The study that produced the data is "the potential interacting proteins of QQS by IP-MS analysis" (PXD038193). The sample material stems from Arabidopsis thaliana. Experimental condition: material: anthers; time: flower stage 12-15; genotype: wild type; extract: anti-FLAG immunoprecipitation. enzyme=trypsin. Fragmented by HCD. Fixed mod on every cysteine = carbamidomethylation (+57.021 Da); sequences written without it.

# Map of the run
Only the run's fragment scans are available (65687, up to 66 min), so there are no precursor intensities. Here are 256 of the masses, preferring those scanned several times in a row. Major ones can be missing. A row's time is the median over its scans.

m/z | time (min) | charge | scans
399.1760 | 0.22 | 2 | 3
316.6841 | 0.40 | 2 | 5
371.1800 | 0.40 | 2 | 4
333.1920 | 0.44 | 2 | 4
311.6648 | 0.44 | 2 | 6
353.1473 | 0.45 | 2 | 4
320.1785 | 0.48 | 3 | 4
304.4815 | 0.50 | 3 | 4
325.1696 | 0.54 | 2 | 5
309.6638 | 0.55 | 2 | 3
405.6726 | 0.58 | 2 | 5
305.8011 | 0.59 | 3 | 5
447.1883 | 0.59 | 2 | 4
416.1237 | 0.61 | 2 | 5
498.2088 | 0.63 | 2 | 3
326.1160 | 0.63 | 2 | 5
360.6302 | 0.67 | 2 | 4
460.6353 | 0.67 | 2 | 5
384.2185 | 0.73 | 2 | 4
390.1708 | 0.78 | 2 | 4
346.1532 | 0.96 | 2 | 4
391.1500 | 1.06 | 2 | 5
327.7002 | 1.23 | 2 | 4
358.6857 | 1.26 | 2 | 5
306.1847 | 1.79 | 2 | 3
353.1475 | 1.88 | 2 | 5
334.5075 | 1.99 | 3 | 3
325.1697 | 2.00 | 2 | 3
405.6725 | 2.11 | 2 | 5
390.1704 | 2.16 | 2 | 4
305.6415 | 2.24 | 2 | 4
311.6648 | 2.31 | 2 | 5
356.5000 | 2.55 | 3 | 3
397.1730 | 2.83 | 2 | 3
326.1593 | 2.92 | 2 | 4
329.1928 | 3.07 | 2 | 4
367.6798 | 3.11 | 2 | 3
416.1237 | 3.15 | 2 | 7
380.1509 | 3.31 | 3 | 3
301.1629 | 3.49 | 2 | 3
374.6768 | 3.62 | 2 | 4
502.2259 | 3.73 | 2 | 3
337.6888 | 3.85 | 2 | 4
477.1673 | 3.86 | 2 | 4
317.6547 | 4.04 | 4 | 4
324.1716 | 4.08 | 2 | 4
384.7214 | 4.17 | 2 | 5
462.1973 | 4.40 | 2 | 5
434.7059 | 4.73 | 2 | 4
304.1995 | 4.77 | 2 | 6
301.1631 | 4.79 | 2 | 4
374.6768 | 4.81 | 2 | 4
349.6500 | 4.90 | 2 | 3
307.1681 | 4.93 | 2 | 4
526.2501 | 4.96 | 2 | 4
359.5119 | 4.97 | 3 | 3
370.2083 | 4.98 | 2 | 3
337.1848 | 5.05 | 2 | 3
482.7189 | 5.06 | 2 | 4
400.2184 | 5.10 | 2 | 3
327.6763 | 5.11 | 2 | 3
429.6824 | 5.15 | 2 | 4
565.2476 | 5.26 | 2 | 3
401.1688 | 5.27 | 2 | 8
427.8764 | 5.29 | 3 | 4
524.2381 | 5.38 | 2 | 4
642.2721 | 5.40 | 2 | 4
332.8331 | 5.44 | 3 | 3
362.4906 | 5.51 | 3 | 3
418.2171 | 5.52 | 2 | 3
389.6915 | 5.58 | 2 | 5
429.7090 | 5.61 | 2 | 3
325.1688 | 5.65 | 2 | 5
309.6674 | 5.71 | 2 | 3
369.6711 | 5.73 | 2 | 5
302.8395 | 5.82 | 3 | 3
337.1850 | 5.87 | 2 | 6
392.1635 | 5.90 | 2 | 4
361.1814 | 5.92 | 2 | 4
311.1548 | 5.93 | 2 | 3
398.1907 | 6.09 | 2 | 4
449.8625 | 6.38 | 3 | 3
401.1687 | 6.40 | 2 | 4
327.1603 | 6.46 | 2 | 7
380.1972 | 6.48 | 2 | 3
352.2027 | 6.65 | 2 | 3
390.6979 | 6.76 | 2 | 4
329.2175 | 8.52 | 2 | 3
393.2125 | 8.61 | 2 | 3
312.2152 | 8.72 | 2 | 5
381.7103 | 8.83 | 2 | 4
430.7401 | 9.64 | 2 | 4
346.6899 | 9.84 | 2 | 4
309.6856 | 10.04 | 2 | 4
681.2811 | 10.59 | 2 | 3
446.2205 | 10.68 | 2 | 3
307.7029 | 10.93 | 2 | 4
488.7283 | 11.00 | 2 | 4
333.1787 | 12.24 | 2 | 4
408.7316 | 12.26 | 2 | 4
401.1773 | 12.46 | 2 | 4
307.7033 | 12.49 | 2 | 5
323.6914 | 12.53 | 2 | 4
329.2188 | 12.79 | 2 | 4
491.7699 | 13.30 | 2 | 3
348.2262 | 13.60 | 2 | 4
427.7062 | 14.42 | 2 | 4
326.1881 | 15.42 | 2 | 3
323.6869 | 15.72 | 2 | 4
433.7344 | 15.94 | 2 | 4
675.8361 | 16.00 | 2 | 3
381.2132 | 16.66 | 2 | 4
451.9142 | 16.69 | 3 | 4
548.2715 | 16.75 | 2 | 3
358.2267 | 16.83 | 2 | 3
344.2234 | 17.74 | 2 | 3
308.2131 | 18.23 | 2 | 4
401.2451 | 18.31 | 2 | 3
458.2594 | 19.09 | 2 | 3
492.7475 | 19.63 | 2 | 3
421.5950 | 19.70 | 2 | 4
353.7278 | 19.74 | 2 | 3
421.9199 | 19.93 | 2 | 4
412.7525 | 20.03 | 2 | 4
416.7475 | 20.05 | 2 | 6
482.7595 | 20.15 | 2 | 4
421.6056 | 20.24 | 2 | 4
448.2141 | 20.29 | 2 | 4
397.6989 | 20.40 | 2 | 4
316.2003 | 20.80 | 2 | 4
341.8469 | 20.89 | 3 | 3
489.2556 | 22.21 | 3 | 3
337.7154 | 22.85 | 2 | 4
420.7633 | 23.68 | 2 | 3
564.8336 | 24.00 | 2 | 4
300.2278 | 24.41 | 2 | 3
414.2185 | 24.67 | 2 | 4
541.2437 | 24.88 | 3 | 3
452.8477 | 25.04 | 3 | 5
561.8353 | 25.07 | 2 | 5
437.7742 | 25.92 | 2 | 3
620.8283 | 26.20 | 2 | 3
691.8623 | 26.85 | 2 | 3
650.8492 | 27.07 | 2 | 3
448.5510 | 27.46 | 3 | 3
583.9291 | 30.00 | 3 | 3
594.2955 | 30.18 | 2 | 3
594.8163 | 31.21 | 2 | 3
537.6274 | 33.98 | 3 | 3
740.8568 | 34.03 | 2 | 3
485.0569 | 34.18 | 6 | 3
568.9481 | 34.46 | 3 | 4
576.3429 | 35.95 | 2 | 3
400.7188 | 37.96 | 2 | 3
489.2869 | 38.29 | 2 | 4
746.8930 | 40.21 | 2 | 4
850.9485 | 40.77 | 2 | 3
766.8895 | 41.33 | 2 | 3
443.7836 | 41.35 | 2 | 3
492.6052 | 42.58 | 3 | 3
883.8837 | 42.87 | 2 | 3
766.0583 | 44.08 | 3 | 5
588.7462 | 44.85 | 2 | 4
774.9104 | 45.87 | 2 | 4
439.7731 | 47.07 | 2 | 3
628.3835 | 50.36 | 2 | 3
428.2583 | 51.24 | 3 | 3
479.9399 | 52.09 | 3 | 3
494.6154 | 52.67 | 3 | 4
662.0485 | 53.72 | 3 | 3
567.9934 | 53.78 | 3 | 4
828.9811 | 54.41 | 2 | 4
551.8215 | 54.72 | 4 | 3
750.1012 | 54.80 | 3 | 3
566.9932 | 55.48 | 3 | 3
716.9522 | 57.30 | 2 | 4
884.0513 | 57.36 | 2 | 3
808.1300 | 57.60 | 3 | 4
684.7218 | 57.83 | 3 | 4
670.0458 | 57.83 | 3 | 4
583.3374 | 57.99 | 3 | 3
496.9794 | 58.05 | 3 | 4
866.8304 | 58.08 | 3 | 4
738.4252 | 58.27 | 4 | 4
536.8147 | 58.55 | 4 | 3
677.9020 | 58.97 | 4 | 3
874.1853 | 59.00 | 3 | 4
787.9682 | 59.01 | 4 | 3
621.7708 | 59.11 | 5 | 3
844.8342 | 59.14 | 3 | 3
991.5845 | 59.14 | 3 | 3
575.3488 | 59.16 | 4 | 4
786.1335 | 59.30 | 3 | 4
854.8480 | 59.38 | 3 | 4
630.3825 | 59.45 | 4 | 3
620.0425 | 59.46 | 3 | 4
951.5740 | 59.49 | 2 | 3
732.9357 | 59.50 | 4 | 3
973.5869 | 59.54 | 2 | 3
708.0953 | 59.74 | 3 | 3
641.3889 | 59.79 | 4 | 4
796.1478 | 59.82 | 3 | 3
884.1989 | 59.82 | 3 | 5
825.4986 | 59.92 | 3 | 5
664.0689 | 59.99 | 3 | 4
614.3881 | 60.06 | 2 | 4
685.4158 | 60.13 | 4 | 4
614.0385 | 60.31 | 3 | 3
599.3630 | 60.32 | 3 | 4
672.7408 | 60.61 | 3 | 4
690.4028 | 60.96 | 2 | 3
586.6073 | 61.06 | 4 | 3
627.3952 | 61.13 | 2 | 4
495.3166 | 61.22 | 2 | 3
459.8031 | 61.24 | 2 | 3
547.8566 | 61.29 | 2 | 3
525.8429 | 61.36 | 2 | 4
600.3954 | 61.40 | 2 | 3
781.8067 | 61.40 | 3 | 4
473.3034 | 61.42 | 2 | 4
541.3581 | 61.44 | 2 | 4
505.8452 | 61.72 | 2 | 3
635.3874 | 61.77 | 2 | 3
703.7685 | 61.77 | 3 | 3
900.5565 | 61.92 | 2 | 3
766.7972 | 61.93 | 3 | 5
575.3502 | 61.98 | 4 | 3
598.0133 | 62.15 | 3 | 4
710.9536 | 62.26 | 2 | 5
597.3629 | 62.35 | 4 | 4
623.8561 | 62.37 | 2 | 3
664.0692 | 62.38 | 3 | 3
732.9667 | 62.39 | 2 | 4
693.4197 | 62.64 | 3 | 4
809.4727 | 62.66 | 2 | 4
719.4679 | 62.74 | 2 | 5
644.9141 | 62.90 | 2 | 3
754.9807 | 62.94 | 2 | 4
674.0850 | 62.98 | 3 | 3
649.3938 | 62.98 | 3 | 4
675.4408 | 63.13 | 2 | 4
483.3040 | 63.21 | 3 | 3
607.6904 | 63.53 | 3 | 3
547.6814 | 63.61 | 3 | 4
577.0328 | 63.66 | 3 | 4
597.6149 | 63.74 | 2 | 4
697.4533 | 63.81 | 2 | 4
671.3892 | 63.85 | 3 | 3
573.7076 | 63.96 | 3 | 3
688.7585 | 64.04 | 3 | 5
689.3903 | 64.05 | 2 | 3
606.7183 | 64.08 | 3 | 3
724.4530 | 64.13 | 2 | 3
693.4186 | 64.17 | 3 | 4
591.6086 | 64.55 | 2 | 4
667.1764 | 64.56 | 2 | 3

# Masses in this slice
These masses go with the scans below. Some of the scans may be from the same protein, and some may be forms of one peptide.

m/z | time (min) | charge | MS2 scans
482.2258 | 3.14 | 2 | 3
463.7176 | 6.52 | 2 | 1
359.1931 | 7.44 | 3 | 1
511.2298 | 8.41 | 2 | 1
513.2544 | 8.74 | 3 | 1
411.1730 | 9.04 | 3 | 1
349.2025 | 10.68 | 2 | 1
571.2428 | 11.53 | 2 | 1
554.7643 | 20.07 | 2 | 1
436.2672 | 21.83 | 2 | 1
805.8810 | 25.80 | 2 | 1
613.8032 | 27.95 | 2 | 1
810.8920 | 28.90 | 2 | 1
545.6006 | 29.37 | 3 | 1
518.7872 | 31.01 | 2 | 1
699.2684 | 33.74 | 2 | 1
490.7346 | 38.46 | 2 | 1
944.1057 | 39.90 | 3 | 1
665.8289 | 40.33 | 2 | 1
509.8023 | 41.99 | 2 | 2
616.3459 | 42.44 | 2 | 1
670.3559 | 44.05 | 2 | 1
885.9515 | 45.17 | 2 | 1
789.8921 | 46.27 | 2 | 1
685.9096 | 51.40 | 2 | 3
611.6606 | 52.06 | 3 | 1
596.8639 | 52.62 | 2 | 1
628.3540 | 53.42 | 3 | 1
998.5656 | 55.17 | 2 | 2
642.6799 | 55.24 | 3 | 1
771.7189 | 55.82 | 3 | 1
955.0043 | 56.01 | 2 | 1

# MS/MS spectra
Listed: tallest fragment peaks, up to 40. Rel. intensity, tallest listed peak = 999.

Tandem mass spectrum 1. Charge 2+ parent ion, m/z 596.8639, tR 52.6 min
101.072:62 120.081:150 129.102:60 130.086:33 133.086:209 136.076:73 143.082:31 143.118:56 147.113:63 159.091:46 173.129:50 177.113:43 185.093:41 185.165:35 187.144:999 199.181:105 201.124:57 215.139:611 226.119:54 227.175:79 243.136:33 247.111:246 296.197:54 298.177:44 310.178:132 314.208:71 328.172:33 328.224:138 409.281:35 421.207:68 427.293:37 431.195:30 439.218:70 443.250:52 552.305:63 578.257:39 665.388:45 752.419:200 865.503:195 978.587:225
Assigned peaks: [(147.113, "y1"), (310.178, "y2"), (439.218, "y3"), (552.305, "y4"), (665.388, "y5"), (752.419, "y6"), (865.503, "y7"), (978.587, "y8"), (215.139, "b2"), (328.224, "b3"), (129.102, "y1-H2O"), (130.086, "y1-NH3"), (421.207, "y3-H2O"), (187.144, "a2"), (173.129, "internal LS-CO"), (199.181, "internal LL-CO"), (201.124, "internal LS"), (227.175, "internal LL"), (243.136, "internal IE"), (296.197, "internal LLS-H2O"), (314.208, "internal LLS"), (427.293, "internal LLLS"), (443.250, "internal SLIE"), (136.076, "imm Y")]
Hits:
#1 TLLLSLIEYK | 99%

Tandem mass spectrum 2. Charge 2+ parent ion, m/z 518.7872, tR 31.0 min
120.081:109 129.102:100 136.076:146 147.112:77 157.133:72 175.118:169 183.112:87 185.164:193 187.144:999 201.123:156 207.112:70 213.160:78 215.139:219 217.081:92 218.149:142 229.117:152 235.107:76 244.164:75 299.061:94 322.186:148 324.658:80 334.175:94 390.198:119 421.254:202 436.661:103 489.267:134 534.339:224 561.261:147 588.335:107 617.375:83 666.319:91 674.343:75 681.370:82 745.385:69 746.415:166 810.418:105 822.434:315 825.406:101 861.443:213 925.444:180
Assigned peaks: [(147.112, "y1"), (218.149, "y2"), (390.198, "y4"), (489.267, "y5"), (588.335, "y6"), (822.434, "y8"), (215.139, "b2"), (129.102, "y1-H2O"), (201.123, "y2-NH3"), (187.144, "a2"), (334.175, "internal SFV"), (120.081, "imm F")]
Hits:
#1 TLSFVVGDAK | 99%

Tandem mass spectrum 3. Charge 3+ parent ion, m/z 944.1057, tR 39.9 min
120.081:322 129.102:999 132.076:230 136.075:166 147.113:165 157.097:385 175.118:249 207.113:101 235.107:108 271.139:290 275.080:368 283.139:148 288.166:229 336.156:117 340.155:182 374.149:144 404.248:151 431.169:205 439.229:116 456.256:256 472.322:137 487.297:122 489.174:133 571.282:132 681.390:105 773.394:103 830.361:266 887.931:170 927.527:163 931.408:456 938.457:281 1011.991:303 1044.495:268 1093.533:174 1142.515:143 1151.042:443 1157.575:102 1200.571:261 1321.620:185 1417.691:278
Assigned peaks: [(147.113, "y1"), (456.256, "y4"), (571.282, "y5"), (830.361, "y8"), (931.408, "y9"), (1044.495, "y10"), (1157.575, "y11"), (1417.691, "y13"), (773.394, "y14^2+"), (887.931, "y17^2+"), (938.457, "y18^2+"), (1011.991, "y19^2+"), (1151.042, "y21^2+"), (1200.571, "y22^2+"), (157.097, "b2"), (271.139, "b3"), (431.169, "b4"), (439.229, "y4-NH3"), (1142.515, "y21-NH3^2+"), (129.102, "a2"), (275.080, "internal NC"), (374.149, "internal VNC"), (489.174, "internal NCVD"), (120.081, "imm F"), (136.075, "imm Y")]
Hits:
#1 GVNCVDYFTGGDKPYLITGSDDHTAK | 99%

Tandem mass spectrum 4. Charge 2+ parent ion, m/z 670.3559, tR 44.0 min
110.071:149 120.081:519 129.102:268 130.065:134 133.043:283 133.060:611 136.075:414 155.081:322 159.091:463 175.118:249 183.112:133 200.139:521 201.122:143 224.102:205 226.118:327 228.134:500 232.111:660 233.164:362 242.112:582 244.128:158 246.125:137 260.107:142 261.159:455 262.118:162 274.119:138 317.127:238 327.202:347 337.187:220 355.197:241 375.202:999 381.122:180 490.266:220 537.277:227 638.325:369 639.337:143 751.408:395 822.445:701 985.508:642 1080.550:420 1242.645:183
Assigned peaks: [(175.118, "y1"), (537.277, "y5"), (638.325, "y6"), (751.408, "y7"), (822.445, "y8"), (985.508, "y9"), (1242.645, "y12"), (155.081, "b2"), (242.112, "b3"), (355.197, "b4"), (224.102, "b3-H2O"), (337.187, "b4-H2O"), (327.202, "a4"), (120.081, "imm F"), (136.075, "imm Y")]
Hits:
#1 PGSLYALTFGASR | 99%

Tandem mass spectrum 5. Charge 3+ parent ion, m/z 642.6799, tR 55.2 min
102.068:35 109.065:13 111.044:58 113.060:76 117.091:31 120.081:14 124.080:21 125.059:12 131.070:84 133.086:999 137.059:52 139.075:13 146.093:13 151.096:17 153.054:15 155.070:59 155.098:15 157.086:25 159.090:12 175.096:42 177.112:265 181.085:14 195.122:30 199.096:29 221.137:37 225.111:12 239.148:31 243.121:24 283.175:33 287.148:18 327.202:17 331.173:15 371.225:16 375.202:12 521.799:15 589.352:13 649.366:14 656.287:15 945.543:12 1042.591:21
Assigned peaks: [(589.352, "y5"), (945.543, "y8"), (1042.591, "y9"), (521.799, "y9^2+"), (656.287, "b6-H2O"), (159.090, "imm W")]
Hits:
#1 QEDLTSPLPGWIIESLK | 60%

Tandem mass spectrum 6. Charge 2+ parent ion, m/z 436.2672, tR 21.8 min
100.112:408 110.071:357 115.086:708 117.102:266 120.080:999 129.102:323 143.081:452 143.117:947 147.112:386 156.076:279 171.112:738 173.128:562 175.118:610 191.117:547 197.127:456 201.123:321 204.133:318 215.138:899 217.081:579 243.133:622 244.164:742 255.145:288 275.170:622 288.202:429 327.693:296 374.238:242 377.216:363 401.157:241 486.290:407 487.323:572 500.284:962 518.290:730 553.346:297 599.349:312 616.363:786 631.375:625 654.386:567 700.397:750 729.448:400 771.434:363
Assigned peaks: [(147.112, "y1"), (204.133, "y2"), (275.170, "y3"), (374.238, "y4"), (487.323, "y5"), (244.164, "y5^2+"), (616.363, "y6"), (729.448, "y7"), (143.081, "b2"), (129.102, "y1-H2O"), (115.086, "a2")]
Hits:
#1 AAIELVAGK | 99%

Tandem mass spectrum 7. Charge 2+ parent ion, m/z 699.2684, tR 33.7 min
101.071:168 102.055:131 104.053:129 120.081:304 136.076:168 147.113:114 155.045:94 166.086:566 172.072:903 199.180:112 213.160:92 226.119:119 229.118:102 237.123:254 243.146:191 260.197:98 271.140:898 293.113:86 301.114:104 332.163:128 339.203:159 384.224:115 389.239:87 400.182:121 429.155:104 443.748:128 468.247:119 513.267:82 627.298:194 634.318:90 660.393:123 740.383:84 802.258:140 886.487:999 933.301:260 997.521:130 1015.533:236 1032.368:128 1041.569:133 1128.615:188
Assigned peaks: [(166.086, "y1"), (237.123, "y2"), (802.258, "b7"), (933.301, "b8"), (1032.368, "b9"), (102.055, "imm E"), (104.053, "imm M"), (120.081, "imm F")]
Hits:
#1 NDCHGSMMVEAF | 90%

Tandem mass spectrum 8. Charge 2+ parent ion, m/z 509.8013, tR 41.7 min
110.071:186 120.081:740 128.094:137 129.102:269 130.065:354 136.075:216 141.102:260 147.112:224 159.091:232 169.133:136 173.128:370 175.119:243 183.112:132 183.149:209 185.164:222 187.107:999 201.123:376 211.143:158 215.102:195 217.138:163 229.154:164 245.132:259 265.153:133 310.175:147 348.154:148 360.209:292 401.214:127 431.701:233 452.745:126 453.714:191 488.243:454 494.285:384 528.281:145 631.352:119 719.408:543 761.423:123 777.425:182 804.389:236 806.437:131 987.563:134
Assigned peaks: [(147.112, "y1"), (719.408, "y7"), (360.209, "y7^2+"), (201.123, "b2"), (129.102, "y1-H2O"), (187.107, "y2-NH3"), (183.112, "b2-H2O"), (173.128, "a2"), (120.081, "imm F")]
Hits:
#1 LSVPLFTGGK | 90%

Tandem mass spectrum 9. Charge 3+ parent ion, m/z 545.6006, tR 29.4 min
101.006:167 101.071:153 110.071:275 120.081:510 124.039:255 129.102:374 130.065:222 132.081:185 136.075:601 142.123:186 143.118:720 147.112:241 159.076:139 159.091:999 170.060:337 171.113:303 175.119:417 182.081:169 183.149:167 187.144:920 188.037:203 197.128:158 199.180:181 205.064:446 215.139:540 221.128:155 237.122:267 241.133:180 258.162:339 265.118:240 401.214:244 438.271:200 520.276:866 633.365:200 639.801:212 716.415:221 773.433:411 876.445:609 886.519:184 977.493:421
Assigned peaks: [(175.119, "y1"), (401.214, "y3"), (639.801, "y11^2+"), (171.113, "b2"), (143.118, "a2"), (120.081, "imm F"), (159.091, "imm W")]
Hits:
#1 AVWGEDATEFKPER | 90%

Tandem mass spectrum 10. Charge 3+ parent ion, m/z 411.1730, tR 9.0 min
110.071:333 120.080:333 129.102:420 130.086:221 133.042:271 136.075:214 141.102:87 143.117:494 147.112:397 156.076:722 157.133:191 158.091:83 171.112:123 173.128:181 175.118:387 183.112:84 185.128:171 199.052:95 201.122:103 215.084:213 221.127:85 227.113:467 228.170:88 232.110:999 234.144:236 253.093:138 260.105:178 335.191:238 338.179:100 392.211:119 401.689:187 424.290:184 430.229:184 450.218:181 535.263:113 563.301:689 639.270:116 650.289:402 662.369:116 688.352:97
Assigned peaks: [(147.112, "y1"), (234.144, "y2"), (688.352, "y6"), (129.102, "y1-H2O"), (130.086, "y1-NH3"), (133.042, "a1"), (110.071, "imm H")]
Hits:
#1 CMDHPDEISK | 75%

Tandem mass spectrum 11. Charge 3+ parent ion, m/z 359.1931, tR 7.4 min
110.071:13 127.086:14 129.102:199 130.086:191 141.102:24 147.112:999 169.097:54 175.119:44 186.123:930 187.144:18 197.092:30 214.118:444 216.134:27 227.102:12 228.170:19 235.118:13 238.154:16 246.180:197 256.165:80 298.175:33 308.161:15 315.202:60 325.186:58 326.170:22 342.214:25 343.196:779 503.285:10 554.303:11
Assigned peaks: [(147.112, "y1"), (246.180, "y2"), (554.303, "y6"), (235.118, "b2"), (129.102, "y1-H2O"), (130.086, "y1-NH3"), (228.170, "y2-H2O"), (214.118, "internal VGG"), (110.071, "imm H")]
Hits:
#1 PHTSVGGGHVK | 50%

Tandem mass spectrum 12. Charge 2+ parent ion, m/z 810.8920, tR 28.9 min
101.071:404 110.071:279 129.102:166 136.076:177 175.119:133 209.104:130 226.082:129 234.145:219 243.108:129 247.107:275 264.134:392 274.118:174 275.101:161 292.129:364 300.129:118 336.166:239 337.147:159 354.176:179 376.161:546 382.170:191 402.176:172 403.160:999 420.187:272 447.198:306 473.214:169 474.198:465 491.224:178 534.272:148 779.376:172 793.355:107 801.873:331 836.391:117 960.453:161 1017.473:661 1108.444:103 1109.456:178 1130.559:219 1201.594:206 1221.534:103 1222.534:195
Assigned peaks: [(376.161, "y3"), (447.198, "y4"), (1017.473, "y11"), (1130.559, "y12"), (1201.594, "y13"), (292.129, "b2"), (420.187, "b3"), (491.224, "b4"), (960.453, "b10"), (274.118, "b2-H2O"), (275.101, "b2-NH3"), (402.176, "b3-H2O"), (403.160, "b3-NH3"), (473.214, "b4-H2O"), (474.198, "b4-NH3"), (101.071, "a1"), (264.134, "a2"), (209.104, "internal AH"), (243.108, "internal GAN"), (300.129, "internal GGAN"), (110.071, "imm H"), (136.076, "imm Y")]
Hits:
#1 QYQALGGGANTIAHGY | 90%

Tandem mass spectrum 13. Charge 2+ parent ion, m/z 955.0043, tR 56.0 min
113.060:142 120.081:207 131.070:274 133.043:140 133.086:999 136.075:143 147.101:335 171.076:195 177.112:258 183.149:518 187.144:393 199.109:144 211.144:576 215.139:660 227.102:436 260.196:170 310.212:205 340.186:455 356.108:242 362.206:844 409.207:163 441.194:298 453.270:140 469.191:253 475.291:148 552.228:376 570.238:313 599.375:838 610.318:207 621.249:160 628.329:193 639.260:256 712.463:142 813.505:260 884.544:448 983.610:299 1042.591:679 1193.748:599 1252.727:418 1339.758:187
Assigned peaks: [(260.196, "y2"), (1042.591, "y9"), (1252.727, "y11"), (1339.758, "y12"), (356.108, "b3"), (469.191, "b4"), (570.238, "b5"), (552.228, "b5-H2O"), (639.260, "b6-H2O"), (441.194, "a4")]
Hits:
#1 [-17.0265]-QEDLTSPLPGWIIESLK | 90%
Another precursor seems to contribute: TIFLPTGASLTPEICAPLVATLPLEIK/3 at m/z 955.87, with b2 215.139, b3 362.206, b4 475.291, y5 599.375, y6 712.463, y7 813.505, y8 884.544, y9 983.610, y11 1193.748

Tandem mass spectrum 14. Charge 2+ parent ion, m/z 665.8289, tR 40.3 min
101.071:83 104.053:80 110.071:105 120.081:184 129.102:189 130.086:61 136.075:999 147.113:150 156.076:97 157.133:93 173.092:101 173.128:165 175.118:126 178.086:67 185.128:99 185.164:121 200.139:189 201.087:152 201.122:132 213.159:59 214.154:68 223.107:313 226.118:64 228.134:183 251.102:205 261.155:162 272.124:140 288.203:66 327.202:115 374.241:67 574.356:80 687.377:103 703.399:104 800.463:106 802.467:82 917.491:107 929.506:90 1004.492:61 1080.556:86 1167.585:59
Assigned peaks: [(147.113, "y1"), (261.155, "y2"), (374.241, "y3"), (574.356, "y5"), (703.399, "y6"), (802.467, "y7"), (917.491, "y8"), (1080.556, "y9"), (1167.585, "y10"), (251.102, "b2"), (129.102, "y1-H2O"), (130.086, "y1-NH3"), (223.107, "a2"), (173.128, "internal SL-CO"), (200.139, "internal IN-CO"), (201.122, "internal SL"), (228.134, "internal IN"), (136.075, "imm Y")]
Hits:
#1 YSYDVESLINK | 99%

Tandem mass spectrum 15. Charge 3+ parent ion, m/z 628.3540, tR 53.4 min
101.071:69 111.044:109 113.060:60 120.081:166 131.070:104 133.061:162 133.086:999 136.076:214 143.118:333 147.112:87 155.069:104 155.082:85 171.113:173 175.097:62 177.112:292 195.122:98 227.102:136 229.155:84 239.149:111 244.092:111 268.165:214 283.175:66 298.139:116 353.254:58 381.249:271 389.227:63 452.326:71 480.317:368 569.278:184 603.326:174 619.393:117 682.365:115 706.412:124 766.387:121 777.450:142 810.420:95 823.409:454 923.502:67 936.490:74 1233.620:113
Assigned peaks: [(147.112, "y1"), (603.326, "y5"), (766.387, "y6"), (823.409, "y7"), (936.490, "y8"), (1233.620, "y11"), (171.113, "b2"), (268.165, "b3"), (229.155, "y2-NH3"), (143.118, "a2"), (298.139, "internal PEA"), (381.249, "internal PGIL"), (480.317, "internal PGILV"), (136.076, "imm Y")]
Hits:
#1 AVPGILVPEALGYGNWVK | 90%

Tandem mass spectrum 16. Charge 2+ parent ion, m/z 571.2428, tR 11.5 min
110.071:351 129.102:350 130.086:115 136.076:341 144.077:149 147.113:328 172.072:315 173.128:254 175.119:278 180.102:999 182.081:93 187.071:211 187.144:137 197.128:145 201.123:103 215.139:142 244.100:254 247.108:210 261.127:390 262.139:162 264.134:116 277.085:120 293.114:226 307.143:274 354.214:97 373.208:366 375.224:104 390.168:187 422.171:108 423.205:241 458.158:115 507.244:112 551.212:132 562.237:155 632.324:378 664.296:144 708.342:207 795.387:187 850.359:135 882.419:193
Assigned peaks: [(147.113, "y1"), (307.143, "y2"), (422.171, "y3"), (551.212, "y4"), (664.296, "y5"), (850.359, "y7"), (129.102, "y1-H2O"), (130.086, "y1-NH3"), (264.134, "a2"), (562.237, "p-H2O^2+"), (136.076, "imm Y")]
Hits:
#1 QYGEIEDCK | 95%
Another precursor seems to contribute: NGSSYGAEIDK/2 at m/z 570.76, with b2 172.072, y2 262.139, y3 375.224, y6 632.324, y7 795.387, y8 882.419

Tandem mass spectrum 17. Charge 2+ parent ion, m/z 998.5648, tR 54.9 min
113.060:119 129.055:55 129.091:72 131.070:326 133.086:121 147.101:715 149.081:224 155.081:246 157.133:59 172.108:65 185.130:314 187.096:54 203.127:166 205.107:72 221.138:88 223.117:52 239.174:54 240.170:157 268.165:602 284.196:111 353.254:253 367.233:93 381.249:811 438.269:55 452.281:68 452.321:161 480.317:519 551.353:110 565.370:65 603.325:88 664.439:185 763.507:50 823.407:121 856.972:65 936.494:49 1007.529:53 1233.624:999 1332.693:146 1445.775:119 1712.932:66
Relative to scan 15, the neutral mass is about 113.07 Da heavier. Shared peaks include that scan's y5, y7, y8 and y11. Shifted by that mass: scan 15's b2 to 284.196 (b3 here), b3 to 381.249 (b4 here).
Assigned peaks: [(603.325, "y5"), (823.407, "y7"), (936.494, "y8"), (1007.529, "y9"), (1233.624, "y11"), (1332.693, "y12"), (1445.775, "y13"), (1712.932, "y16"), (856.972, "y16^2+"), (185.130, "b2"), (284.196, "b3"), (381.249, "b4"), (438.269, "b5"), (551.353, "b6"), (664.439, "b7"), (763.507, "b8"), (157.133, "a2"), (353.254, "a4"), (155.081, "internal PG"), (268.165, "internal AVP"), (367.233, "internal VPGI"), (480.317, "internal PGILV")]
Hits:
#1 LAVPGILVPEALGYGNWVK | 99%

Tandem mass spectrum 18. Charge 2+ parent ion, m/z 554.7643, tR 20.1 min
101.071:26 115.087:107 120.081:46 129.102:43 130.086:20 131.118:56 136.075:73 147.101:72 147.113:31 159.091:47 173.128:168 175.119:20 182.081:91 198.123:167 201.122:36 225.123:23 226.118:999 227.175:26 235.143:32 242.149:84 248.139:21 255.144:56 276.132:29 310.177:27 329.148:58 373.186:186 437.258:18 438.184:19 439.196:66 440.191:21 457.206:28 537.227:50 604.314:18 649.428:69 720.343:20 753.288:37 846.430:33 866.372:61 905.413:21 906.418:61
Assigned peaks: [(147.113, "y1"), (438.184, "y3"), (753.288, "y6"), (866.372, "y7"), (242.149, "b2"), (129.102, "y1-H2O"), (130.086, "y1-NH3"), (225.123, "b2-NH3"), (101.071, "imm Q")]
Hits:
#1 LQLAEDCMK isolated at M+1 | 75%

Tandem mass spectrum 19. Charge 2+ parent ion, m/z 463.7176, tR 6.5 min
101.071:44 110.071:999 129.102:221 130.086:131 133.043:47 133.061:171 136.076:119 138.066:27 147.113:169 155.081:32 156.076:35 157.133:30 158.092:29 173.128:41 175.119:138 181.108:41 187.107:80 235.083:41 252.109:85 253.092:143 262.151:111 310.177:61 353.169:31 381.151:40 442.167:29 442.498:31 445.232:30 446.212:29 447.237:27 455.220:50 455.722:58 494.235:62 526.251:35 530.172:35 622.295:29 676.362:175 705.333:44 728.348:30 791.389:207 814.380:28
Assigned peaks: [(133.061, "y1"), (252.109, "b2"), (381.151, "b3"), (494.235, "b4"), (622.295, "b5"), (235.083, "b2-NH3"), (705.333, "b6-H2O"), (353.169, "b6-H2O^2+"), (101.071, "imm Q"), (110.071, "imm H")]
Hits:
#1 HNEIQTAN | 98%

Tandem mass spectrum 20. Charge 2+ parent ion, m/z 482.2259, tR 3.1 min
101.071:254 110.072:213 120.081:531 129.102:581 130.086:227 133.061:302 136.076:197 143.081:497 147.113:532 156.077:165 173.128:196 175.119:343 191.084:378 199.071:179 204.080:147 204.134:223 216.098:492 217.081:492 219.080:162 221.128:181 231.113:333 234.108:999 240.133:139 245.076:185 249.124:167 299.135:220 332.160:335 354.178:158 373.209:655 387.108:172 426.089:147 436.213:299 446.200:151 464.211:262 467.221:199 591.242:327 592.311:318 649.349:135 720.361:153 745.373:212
Assigned peaks: [(147.113, "y1"), (373.209, "y3"), (745.373, "y6"), (219.080, "b2"), (591.242, "b5"), (129.102, "y1-H2O"), (130.086, "y1-NH3"), (191.084, "a2")]
Hits:
#1 SMEKDPEK | 90%

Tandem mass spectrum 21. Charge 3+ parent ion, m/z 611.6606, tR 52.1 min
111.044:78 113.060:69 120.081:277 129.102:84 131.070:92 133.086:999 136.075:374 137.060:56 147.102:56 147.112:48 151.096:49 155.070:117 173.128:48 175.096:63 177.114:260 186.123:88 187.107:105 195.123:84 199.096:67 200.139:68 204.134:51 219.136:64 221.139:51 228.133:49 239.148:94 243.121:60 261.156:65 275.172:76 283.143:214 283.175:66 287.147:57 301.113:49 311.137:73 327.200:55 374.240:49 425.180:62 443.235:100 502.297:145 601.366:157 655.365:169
Compared with scan 6, this peptide measures about 961.44 Da heavier. Shared peaks include scan 6's y1, y2, y3 and y4.
Assigned peaks: [(147.112, "y1"), (204.134, "y2"), (275.172, "y3"), (374.240, "y4"), (655.365, "y13^2+"), (311.137, "b2"), (425.180, "b3"), (129.102, "y1-H2O"), (186.123, "y2-H2O"), (187.107, "y2-NH3"), (283.143, "a2"), (228.133, "internal VAG"), (120.081, "imm F"), (136.075, "imm Y")]
Hits:
#1 YFNVPFGHAAIELVAGK | 90%

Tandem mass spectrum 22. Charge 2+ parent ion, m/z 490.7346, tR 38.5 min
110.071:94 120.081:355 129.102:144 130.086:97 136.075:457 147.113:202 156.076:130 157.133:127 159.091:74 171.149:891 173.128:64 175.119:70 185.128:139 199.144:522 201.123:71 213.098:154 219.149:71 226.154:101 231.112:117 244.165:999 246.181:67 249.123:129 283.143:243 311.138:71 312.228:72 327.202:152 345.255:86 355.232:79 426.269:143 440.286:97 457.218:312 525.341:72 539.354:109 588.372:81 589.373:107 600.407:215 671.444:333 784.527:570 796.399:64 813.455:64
Assigned peaks: [(156.076, "y1"), (213.098, "y2"), (457.218, "y4"), (311.138, "b2"), (283.143, "a2"), (110.071, "imm H"), (120.081, "imm F"), (136.075, "imm Y")]
Hits:
#1 YFNVPFGH | 60%

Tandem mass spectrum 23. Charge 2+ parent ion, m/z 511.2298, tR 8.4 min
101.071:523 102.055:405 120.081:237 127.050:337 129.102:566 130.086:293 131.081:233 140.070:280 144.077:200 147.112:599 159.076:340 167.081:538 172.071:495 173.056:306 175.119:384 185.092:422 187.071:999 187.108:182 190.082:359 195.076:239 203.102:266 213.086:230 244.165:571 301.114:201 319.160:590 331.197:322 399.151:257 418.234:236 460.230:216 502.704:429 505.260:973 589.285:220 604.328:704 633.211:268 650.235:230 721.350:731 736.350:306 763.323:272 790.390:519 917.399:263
Assigned peaks: [(147.112, "y1"), (244.165, "y2"), (331.197, "y3"), (589.285, "y5"), (736.350, "y6"), (172.071, "b2"), (129.102, "y1-H2O"), (130.086, "y1-NH3"), (144.077, "a2"), (102.055, "imm E"), (120.081, "imm F")]
Hits:
#1 NGNFEESPK | 90%

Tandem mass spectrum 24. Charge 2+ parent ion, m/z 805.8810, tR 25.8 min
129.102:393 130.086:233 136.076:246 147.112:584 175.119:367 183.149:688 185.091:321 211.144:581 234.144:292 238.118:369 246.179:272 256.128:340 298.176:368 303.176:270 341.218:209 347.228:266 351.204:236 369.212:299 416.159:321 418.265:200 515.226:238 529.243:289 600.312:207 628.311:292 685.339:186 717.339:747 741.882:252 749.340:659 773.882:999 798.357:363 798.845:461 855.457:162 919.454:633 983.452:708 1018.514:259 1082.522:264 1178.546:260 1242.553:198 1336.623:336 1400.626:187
Assigned peaks: [(147.112, "y1"), (246.179, "y2"), (347.228, "y3"), (418.265, "y4"), (983.452, "y9"), (1082.522, "y10"), (1242.553, "y11"), (1400.626, "y13"), (749.340, "y14^2+"), (211.144, "b2"), (298.176, "b3"), (369.212, "b4"), (529.243, "b5"), (628.311, "b6"), (685.339, "b7"), (129.102, "y1-H2O"), (130.086, "y1-NH3"), (919.454, "y9-CH4SO"), (1178.546, "y11-CH4SO"), (1336.623, "y13-CH4SO"), (717.339, "y14-CH4SO^2+"), (351.204, "b4-H2O"), (183.149, "a2"), (341.218, "a4"), (773.882, "p-CH4SO^2+"), (185.091, "internal PS"), (238.118, "internal PSA-H2O"), (256.128, "internal PSA"), (416.159, "internal PSAC"), (515.226, "internal PSACV")]
Hits:
#1 LPSACVGDM[+15.9949]VM[+15.9949]ATVK | 99%

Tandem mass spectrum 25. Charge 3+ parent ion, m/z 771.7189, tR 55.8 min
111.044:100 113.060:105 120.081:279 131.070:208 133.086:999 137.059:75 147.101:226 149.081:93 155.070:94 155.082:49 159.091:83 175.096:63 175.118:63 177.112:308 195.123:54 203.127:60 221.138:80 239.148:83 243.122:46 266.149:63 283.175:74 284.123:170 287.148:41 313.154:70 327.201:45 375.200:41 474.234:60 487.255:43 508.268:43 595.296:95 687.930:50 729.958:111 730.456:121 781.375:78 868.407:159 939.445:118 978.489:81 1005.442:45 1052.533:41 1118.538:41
Assigned peaks: [(175.118, "y1"), (508.268, "y3"), (595.296, "y4"), (781.375, "y5"), (868.407, "y6"), (939.445, "y7"), (1052.533, "y8"), (978.489, "b9"), (474.234, "b5-H2O"), (266.149, "internal PPA"), (284.123, "internal EPG"), (487.255, "internal PLFE"), (120.081, "imm F"), (159.091, "imm W")]
Hits:
#1 EPPPAPLFEPGELASWSFWR | 90%

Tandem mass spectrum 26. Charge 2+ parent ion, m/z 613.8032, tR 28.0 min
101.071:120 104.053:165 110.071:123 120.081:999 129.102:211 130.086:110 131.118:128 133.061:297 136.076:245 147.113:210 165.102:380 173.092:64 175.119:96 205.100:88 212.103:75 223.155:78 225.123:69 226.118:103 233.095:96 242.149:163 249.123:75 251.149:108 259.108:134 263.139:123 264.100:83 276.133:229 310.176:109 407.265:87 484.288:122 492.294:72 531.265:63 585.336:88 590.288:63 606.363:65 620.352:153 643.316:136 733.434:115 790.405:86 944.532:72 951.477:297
Assigned peaks: [(147.113, "y1"), (407.265, "y3"), (606.363, "y5"), (951.477, "y8"), (276.133, "b2"), (129.102, "y1-H2O"), (130.086, "y1-NH3"), (531.265, "y9-H2O^2+"), (259.108, "b2-NH3"), (101.071, "imm Q"), (120.081, "imm F")]
Hits:
#1 FQSEEAQFLK | 90%

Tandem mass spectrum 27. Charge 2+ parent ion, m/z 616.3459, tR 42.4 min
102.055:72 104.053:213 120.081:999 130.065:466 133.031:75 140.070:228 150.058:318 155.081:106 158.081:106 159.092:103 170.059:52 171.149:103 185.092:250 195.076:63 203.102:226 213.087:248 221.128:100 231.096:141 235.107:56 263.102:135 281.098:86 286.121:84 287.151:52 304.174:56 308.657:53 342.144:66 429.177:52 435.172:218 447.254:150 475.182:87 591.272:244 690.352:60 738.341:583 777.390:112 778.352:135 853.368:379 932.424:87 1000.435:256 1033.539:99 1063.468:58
Assigned peaks: [(1033.539, "y8"), (171.149, "a2"), (120.081, "imm F")]
Hits:
#1 VVDLQQVFQR | 60%

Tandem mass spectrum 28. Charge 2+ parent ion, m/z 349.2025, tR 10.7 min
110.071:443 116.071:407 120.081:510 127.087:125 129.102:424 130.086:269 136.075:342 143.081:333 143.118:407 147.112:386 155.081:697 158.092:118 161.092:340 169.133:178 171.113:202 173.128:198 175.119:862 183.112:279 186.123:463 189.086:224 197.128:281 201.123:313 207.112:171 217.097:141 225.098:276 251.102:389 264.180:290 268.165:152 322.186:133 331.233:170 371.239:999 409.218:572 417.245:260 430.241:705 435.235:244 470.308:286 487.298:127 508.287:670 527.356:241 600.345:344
Assigned peaks: [(175.119, "y1"), (430.241, "y4"), (171.113, "b2"), (268.165, "b3"), (158.092, "y1-NH3"), (207.112, "y4-NH3^2+"), (143.118, "a2")]
Hits:
#1 IGPPSAR | 30%
#2 PGLPTGR | 15%
#3 PGIPTGR | 15%

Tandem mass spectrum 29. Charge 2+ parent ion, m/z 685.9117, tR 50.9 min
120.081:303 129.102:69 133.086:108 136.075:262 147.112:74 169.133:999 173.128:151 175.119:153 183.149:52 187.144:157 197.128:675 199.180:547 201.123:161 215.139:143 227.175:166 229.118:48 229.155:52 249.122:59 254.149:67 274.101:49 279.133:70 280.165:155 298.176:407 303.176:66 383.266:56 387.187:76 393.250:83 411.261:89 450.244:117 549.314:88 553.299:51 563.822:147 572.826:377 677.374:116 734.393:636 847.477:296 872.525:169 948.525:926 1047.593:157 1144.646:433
Assigned peaks: [(175.119, "y1"), (303.176, "y2"), (450.244, "y3"), (549.314, "y4"), (677.374, "y5"), (734.393, "y6"), (847.477, "y7"), (948.525, "y8"), (1047.593, "y9"), (1144.646, "y10"), (572.826, "y10^2+"), (227.175, "b2"), (563.822, "y10-H2O^2+"), (199.180, "a2"), (169.133, "internal PV-CO"), (173.128, "internal VT-CO"), (187.144, "internal TL-CO"), (197.128, "internal PV"), (201.123, "internal VT"), (215.139, "internal TL"), (280.165, "internal PVT-H2O"), (298.176, "internal PVT"), (411.261, "internal IPVT"), (120.081, "imm F")]
Hits:
#1 LIPVTLGQVFQR | 99%

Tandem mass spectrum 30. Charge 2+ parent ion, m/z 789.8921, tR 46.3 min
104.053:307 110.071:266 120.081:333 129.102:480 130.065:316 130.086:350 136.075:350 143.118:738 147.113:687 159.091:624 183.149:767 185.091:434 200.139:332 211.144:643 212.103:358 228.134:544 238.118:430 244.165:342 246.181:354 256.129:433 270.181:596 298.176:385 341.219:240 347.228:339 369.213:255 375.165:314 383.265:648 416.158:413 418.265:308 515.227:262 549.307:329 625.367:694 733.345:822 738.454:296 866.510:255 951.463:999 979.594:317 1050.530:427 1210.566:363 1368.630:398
Compared with scan 24, this peptide measures about 31.98 Da lighter. The peaks in common include that scan's b2, b3, b4, y1, y2, y3 and y4. Shifted by that mass, divided by the ion's charge: scan 24's y9 to 951.463, y10 to 1050.530, y11 to 1210.566, y13 to 1368.630, y14^2+ to 733.345.
Assigned peaks: [(147.113, "y1"), (246.181, "y2"), (347.228, "y3"), (418.265, "y4"), (549.307, "y5"), (951.463, "y9"), (1050.530, "y10"), (1210.566, "y11"), (1368.630, "y13"), (733.345, "y14^2+"), (211.144, "b2"), (298.176, "b3"), (369.213, "b4"), (129.102, "y1-H2O"), (130.086, "y1-NH3"), (183.149, "a2"), (270.181, "a3"), (341.219, "a4"), (185.091, "internal PS"), (238.118, "internal PSA-H2O"), (256.129, "internal PSA"), (416.158, "internal PSAC"), (515.227, "internal PSACV"), (104.053, "imm M")]
Hits:
#1 LPSACVGDMVMATVK | 99%

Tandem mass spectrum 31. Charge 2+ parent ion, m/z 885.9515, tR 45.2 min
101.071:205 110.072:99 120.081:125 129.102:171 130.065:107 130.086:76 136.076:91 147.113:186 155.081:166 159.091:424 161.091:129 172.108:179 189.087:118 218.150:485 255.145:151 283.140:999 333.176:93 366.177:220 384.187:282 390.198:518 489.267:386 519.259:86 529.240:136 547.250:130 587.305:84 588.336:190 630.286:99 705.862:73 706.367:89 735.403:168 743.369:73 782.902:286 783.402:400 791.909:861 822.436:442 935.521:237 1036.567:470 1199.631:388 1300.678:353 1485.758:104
Relative to scan 2, the neutral mass is about 734.33 Da heavier. Shared peaks include that scan's y1, y2, y4, y5, y6 and y8.
Assigned peaks: [(147.113, "y1"), (218.150, "y2"), (333.176, "y3"), (390.198, "y4"), (489.267, "y5"), (588.336, "y6"), (735.403, "y7"), (822.436, "y8"), (935.521, "y9"), (1036.567, "y10"), (1199.631, "y11"), (1300.678, "y12"), (1485.758, "y14"), (791.909, "y15^2+"), (189.087, "b2"), (129.102, "y1-H2O"), (130.086, "y1-NH3"), (705.862, "y13-H2O^2+"), (782.902, "y15-H2O^2+"), (783.402, "y15-NH3^2+"), (161.091, "a2"), (155.081, "internal PG"), (283.140, "internal PGQ"), (384.187, "internal PGQT"), (547.250, "internal PGQTY"), (101.071, "imm Q"), (120.081, "imm F"), (136.076, "imm Y"), (706.367, "y13-H2O^2+ isotope")]
Hits:
#1 TSPGQTYTLSFVVGDAK | 99%

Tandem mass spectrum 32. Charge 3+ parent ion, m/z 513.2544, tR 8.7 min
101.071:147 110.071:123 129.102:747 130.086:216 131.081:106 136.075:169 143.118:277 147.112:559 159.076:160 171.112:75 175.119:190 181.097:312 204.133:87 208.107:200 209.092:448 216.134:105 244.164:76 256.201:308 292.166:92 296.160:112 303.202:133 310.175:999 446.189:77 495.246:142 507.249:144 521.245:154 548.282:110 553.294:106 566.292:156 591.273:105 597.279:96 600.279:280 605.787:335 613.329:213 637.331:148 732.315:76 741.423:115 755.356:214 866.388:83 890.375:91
Assigned peaks: [(147.112, "y1"), (310.175, "y2"), (553.294, "y4"), (755.356, "y6"), (521.245, "y9^2+"), (600.279, "y11^2+"), (129.102, "y1-H2O"), (130.086, "y1-NH3"), (292.166, "y2-H2O"), (866.388, "y7-NH3"), (591.273, "y11-H2O^2+"), (208.107, "b2-H2O"), (209.092, "b2-NH3"), (566.292, "b6-H2O"), (637.331, "b7-H2O"), (605.787, "b12-H2O^2+"), (101.071, "a1"), (507.249, "p-H2O^3+"), (131.081, "internal GT-CO"), (143.118, "internal IG-CO"), (159.076, "internal GT"), (171.112, "internal IG"), (446.189, "internal SDKD"), (136.075, "imm Y")]
Hits:
#1 QPIGTSAQSDKDYK | 90%

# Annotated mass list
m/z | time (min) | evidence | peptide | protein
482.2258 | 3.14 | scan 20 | SMEKDPEK | LHCA1
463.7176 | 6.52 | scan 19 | HNEIQTAN | At3g15980 (or a close relative)
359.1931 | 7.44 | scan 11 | PHTSVGGGHVK (only a guess) | ATHA2-1, if the peptide is right
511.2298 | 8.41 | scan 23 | NGNFEESPK | ATHA2-1
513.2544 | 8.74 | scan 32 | QPIGTSAQSDKDYK | PIP1-2 (or a close relative)
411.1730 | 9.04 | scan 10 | CMDHPDEISK (uncertain) | VAMP721 (or a close relative), if the peptide is right
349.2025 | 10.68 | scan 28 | IGPPSAR (only a guess) | -
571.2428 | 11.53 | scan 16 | QYGEIEDCK | UBA2A (or a close relative)
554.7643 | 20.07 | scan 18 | LQLAEDCMK isolated at M+1 (uncertain) | At3g15980, if the peptide is right
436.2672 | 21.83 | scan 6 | AAIELVAGK | ATHA2-1
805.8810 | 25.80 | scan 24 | LPSACVGDM[+15.9949]VM[+15.9949]ATVK | RPL23A
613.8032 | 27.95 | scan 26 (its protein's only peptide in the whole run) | FQSEEAQFLK | RHIP1 (rests on one peptide)
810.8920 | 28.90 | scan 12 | QYQALGGGANTIAHGY | PIP1-2
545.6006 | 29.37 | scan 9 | AVWGEDATEFKPER | Uncharacterized protein (A0A654FX26)
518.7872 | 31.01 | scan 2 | TLSFVVGDAK | ATHA2-1
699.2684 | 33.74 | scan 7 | NDCHGSMMVEAF | ATHA2-1
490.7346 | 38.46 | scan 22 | YFNVPFGH (uncertain) | ATHA2-1, if the peptide is right
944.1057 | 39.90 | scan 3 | GVNCVDYFTGGDKPYLITGSDDHTAK | At3g15980 (or a close relative)
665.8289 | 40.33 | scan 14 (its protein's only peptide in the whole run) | YSYDVESLINK | PTAC2 (rests on one peptide)
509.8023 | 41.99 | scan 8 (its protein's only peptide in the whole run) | LSVPLFTGGK | CBP60C (rests on one peptide)
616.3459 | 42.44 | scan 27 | VVDLQQVFQR (uncertain) | Uncharacterized protein (A0A654FX26), if the peptide is right
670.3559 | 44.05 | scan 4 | PGSLYALTFGASR | ATHA2-1
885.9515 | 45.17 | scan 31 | TSPGQTYTLSFVVGDAK | ATHA2-1
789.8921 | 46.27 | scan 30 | LPSACVGDMVMATVK | RPL23A
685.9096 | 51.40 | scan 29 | LIPVTLGQVFQR | PAP6
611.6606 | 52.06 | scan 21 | YFNVPFGHAAIELVAGK | ATHA2-1
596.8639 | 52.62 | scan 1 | TLLLSLIEYK | At3g15980 (or a close relative)
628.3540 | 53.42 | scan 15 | AVPGILVPEALGYGNWVK | LHCA1
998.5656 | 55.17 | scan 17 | LAVPGILVPEALGYGNWVK | LHCA1
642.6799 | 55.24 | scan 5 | QEDLTSPLPGWIIESLK (uncertain) | ATHA2-1, if the peptide is right
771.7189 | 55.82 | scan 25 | EPPPAPLFEPGELASWSFWR | PIP1-2
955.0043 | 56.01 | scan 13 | [-17.0265]-QEDLTSPLPGWIIESLK | ATHA2-1

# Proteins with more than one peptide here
- Scans 1, 3 and 19: 3 peptides of Coatomer subunit beta'-3 (At3g15980, Q8L828). These scans cover residues 187-212, 319-326 and 587-596 of its 909 residues. Each could also come from a close relative. Scan 18 may belong here too.
- Scans 2, 4, 6, 7, 13, 21, 23 and 31: 8 peptides of F17A17.37 protein (ATHA2-1, Q9SFB1). These scans cover residues 31-39, 102-114, 221-237, 246-262 and 272-300 of its 365 residues. Scans 5, 11 and 22 may belong here too.
- Scans 12, 25 and 32: 3 peptides of Aquaporin PIP1-2 (PIP1-2, Q06611). These scans cover residues 19-52 and 157-172 of its 286 residues. 1 of the peptides could also come from a close relative.
- Scans 15, 17 and 20: 3 peptides of Chlorophyll a-b binding protein 6, chloroplastic (LHCA1, Q01667). These scans cover residues 96-114 and 157-164 of its 241 residues.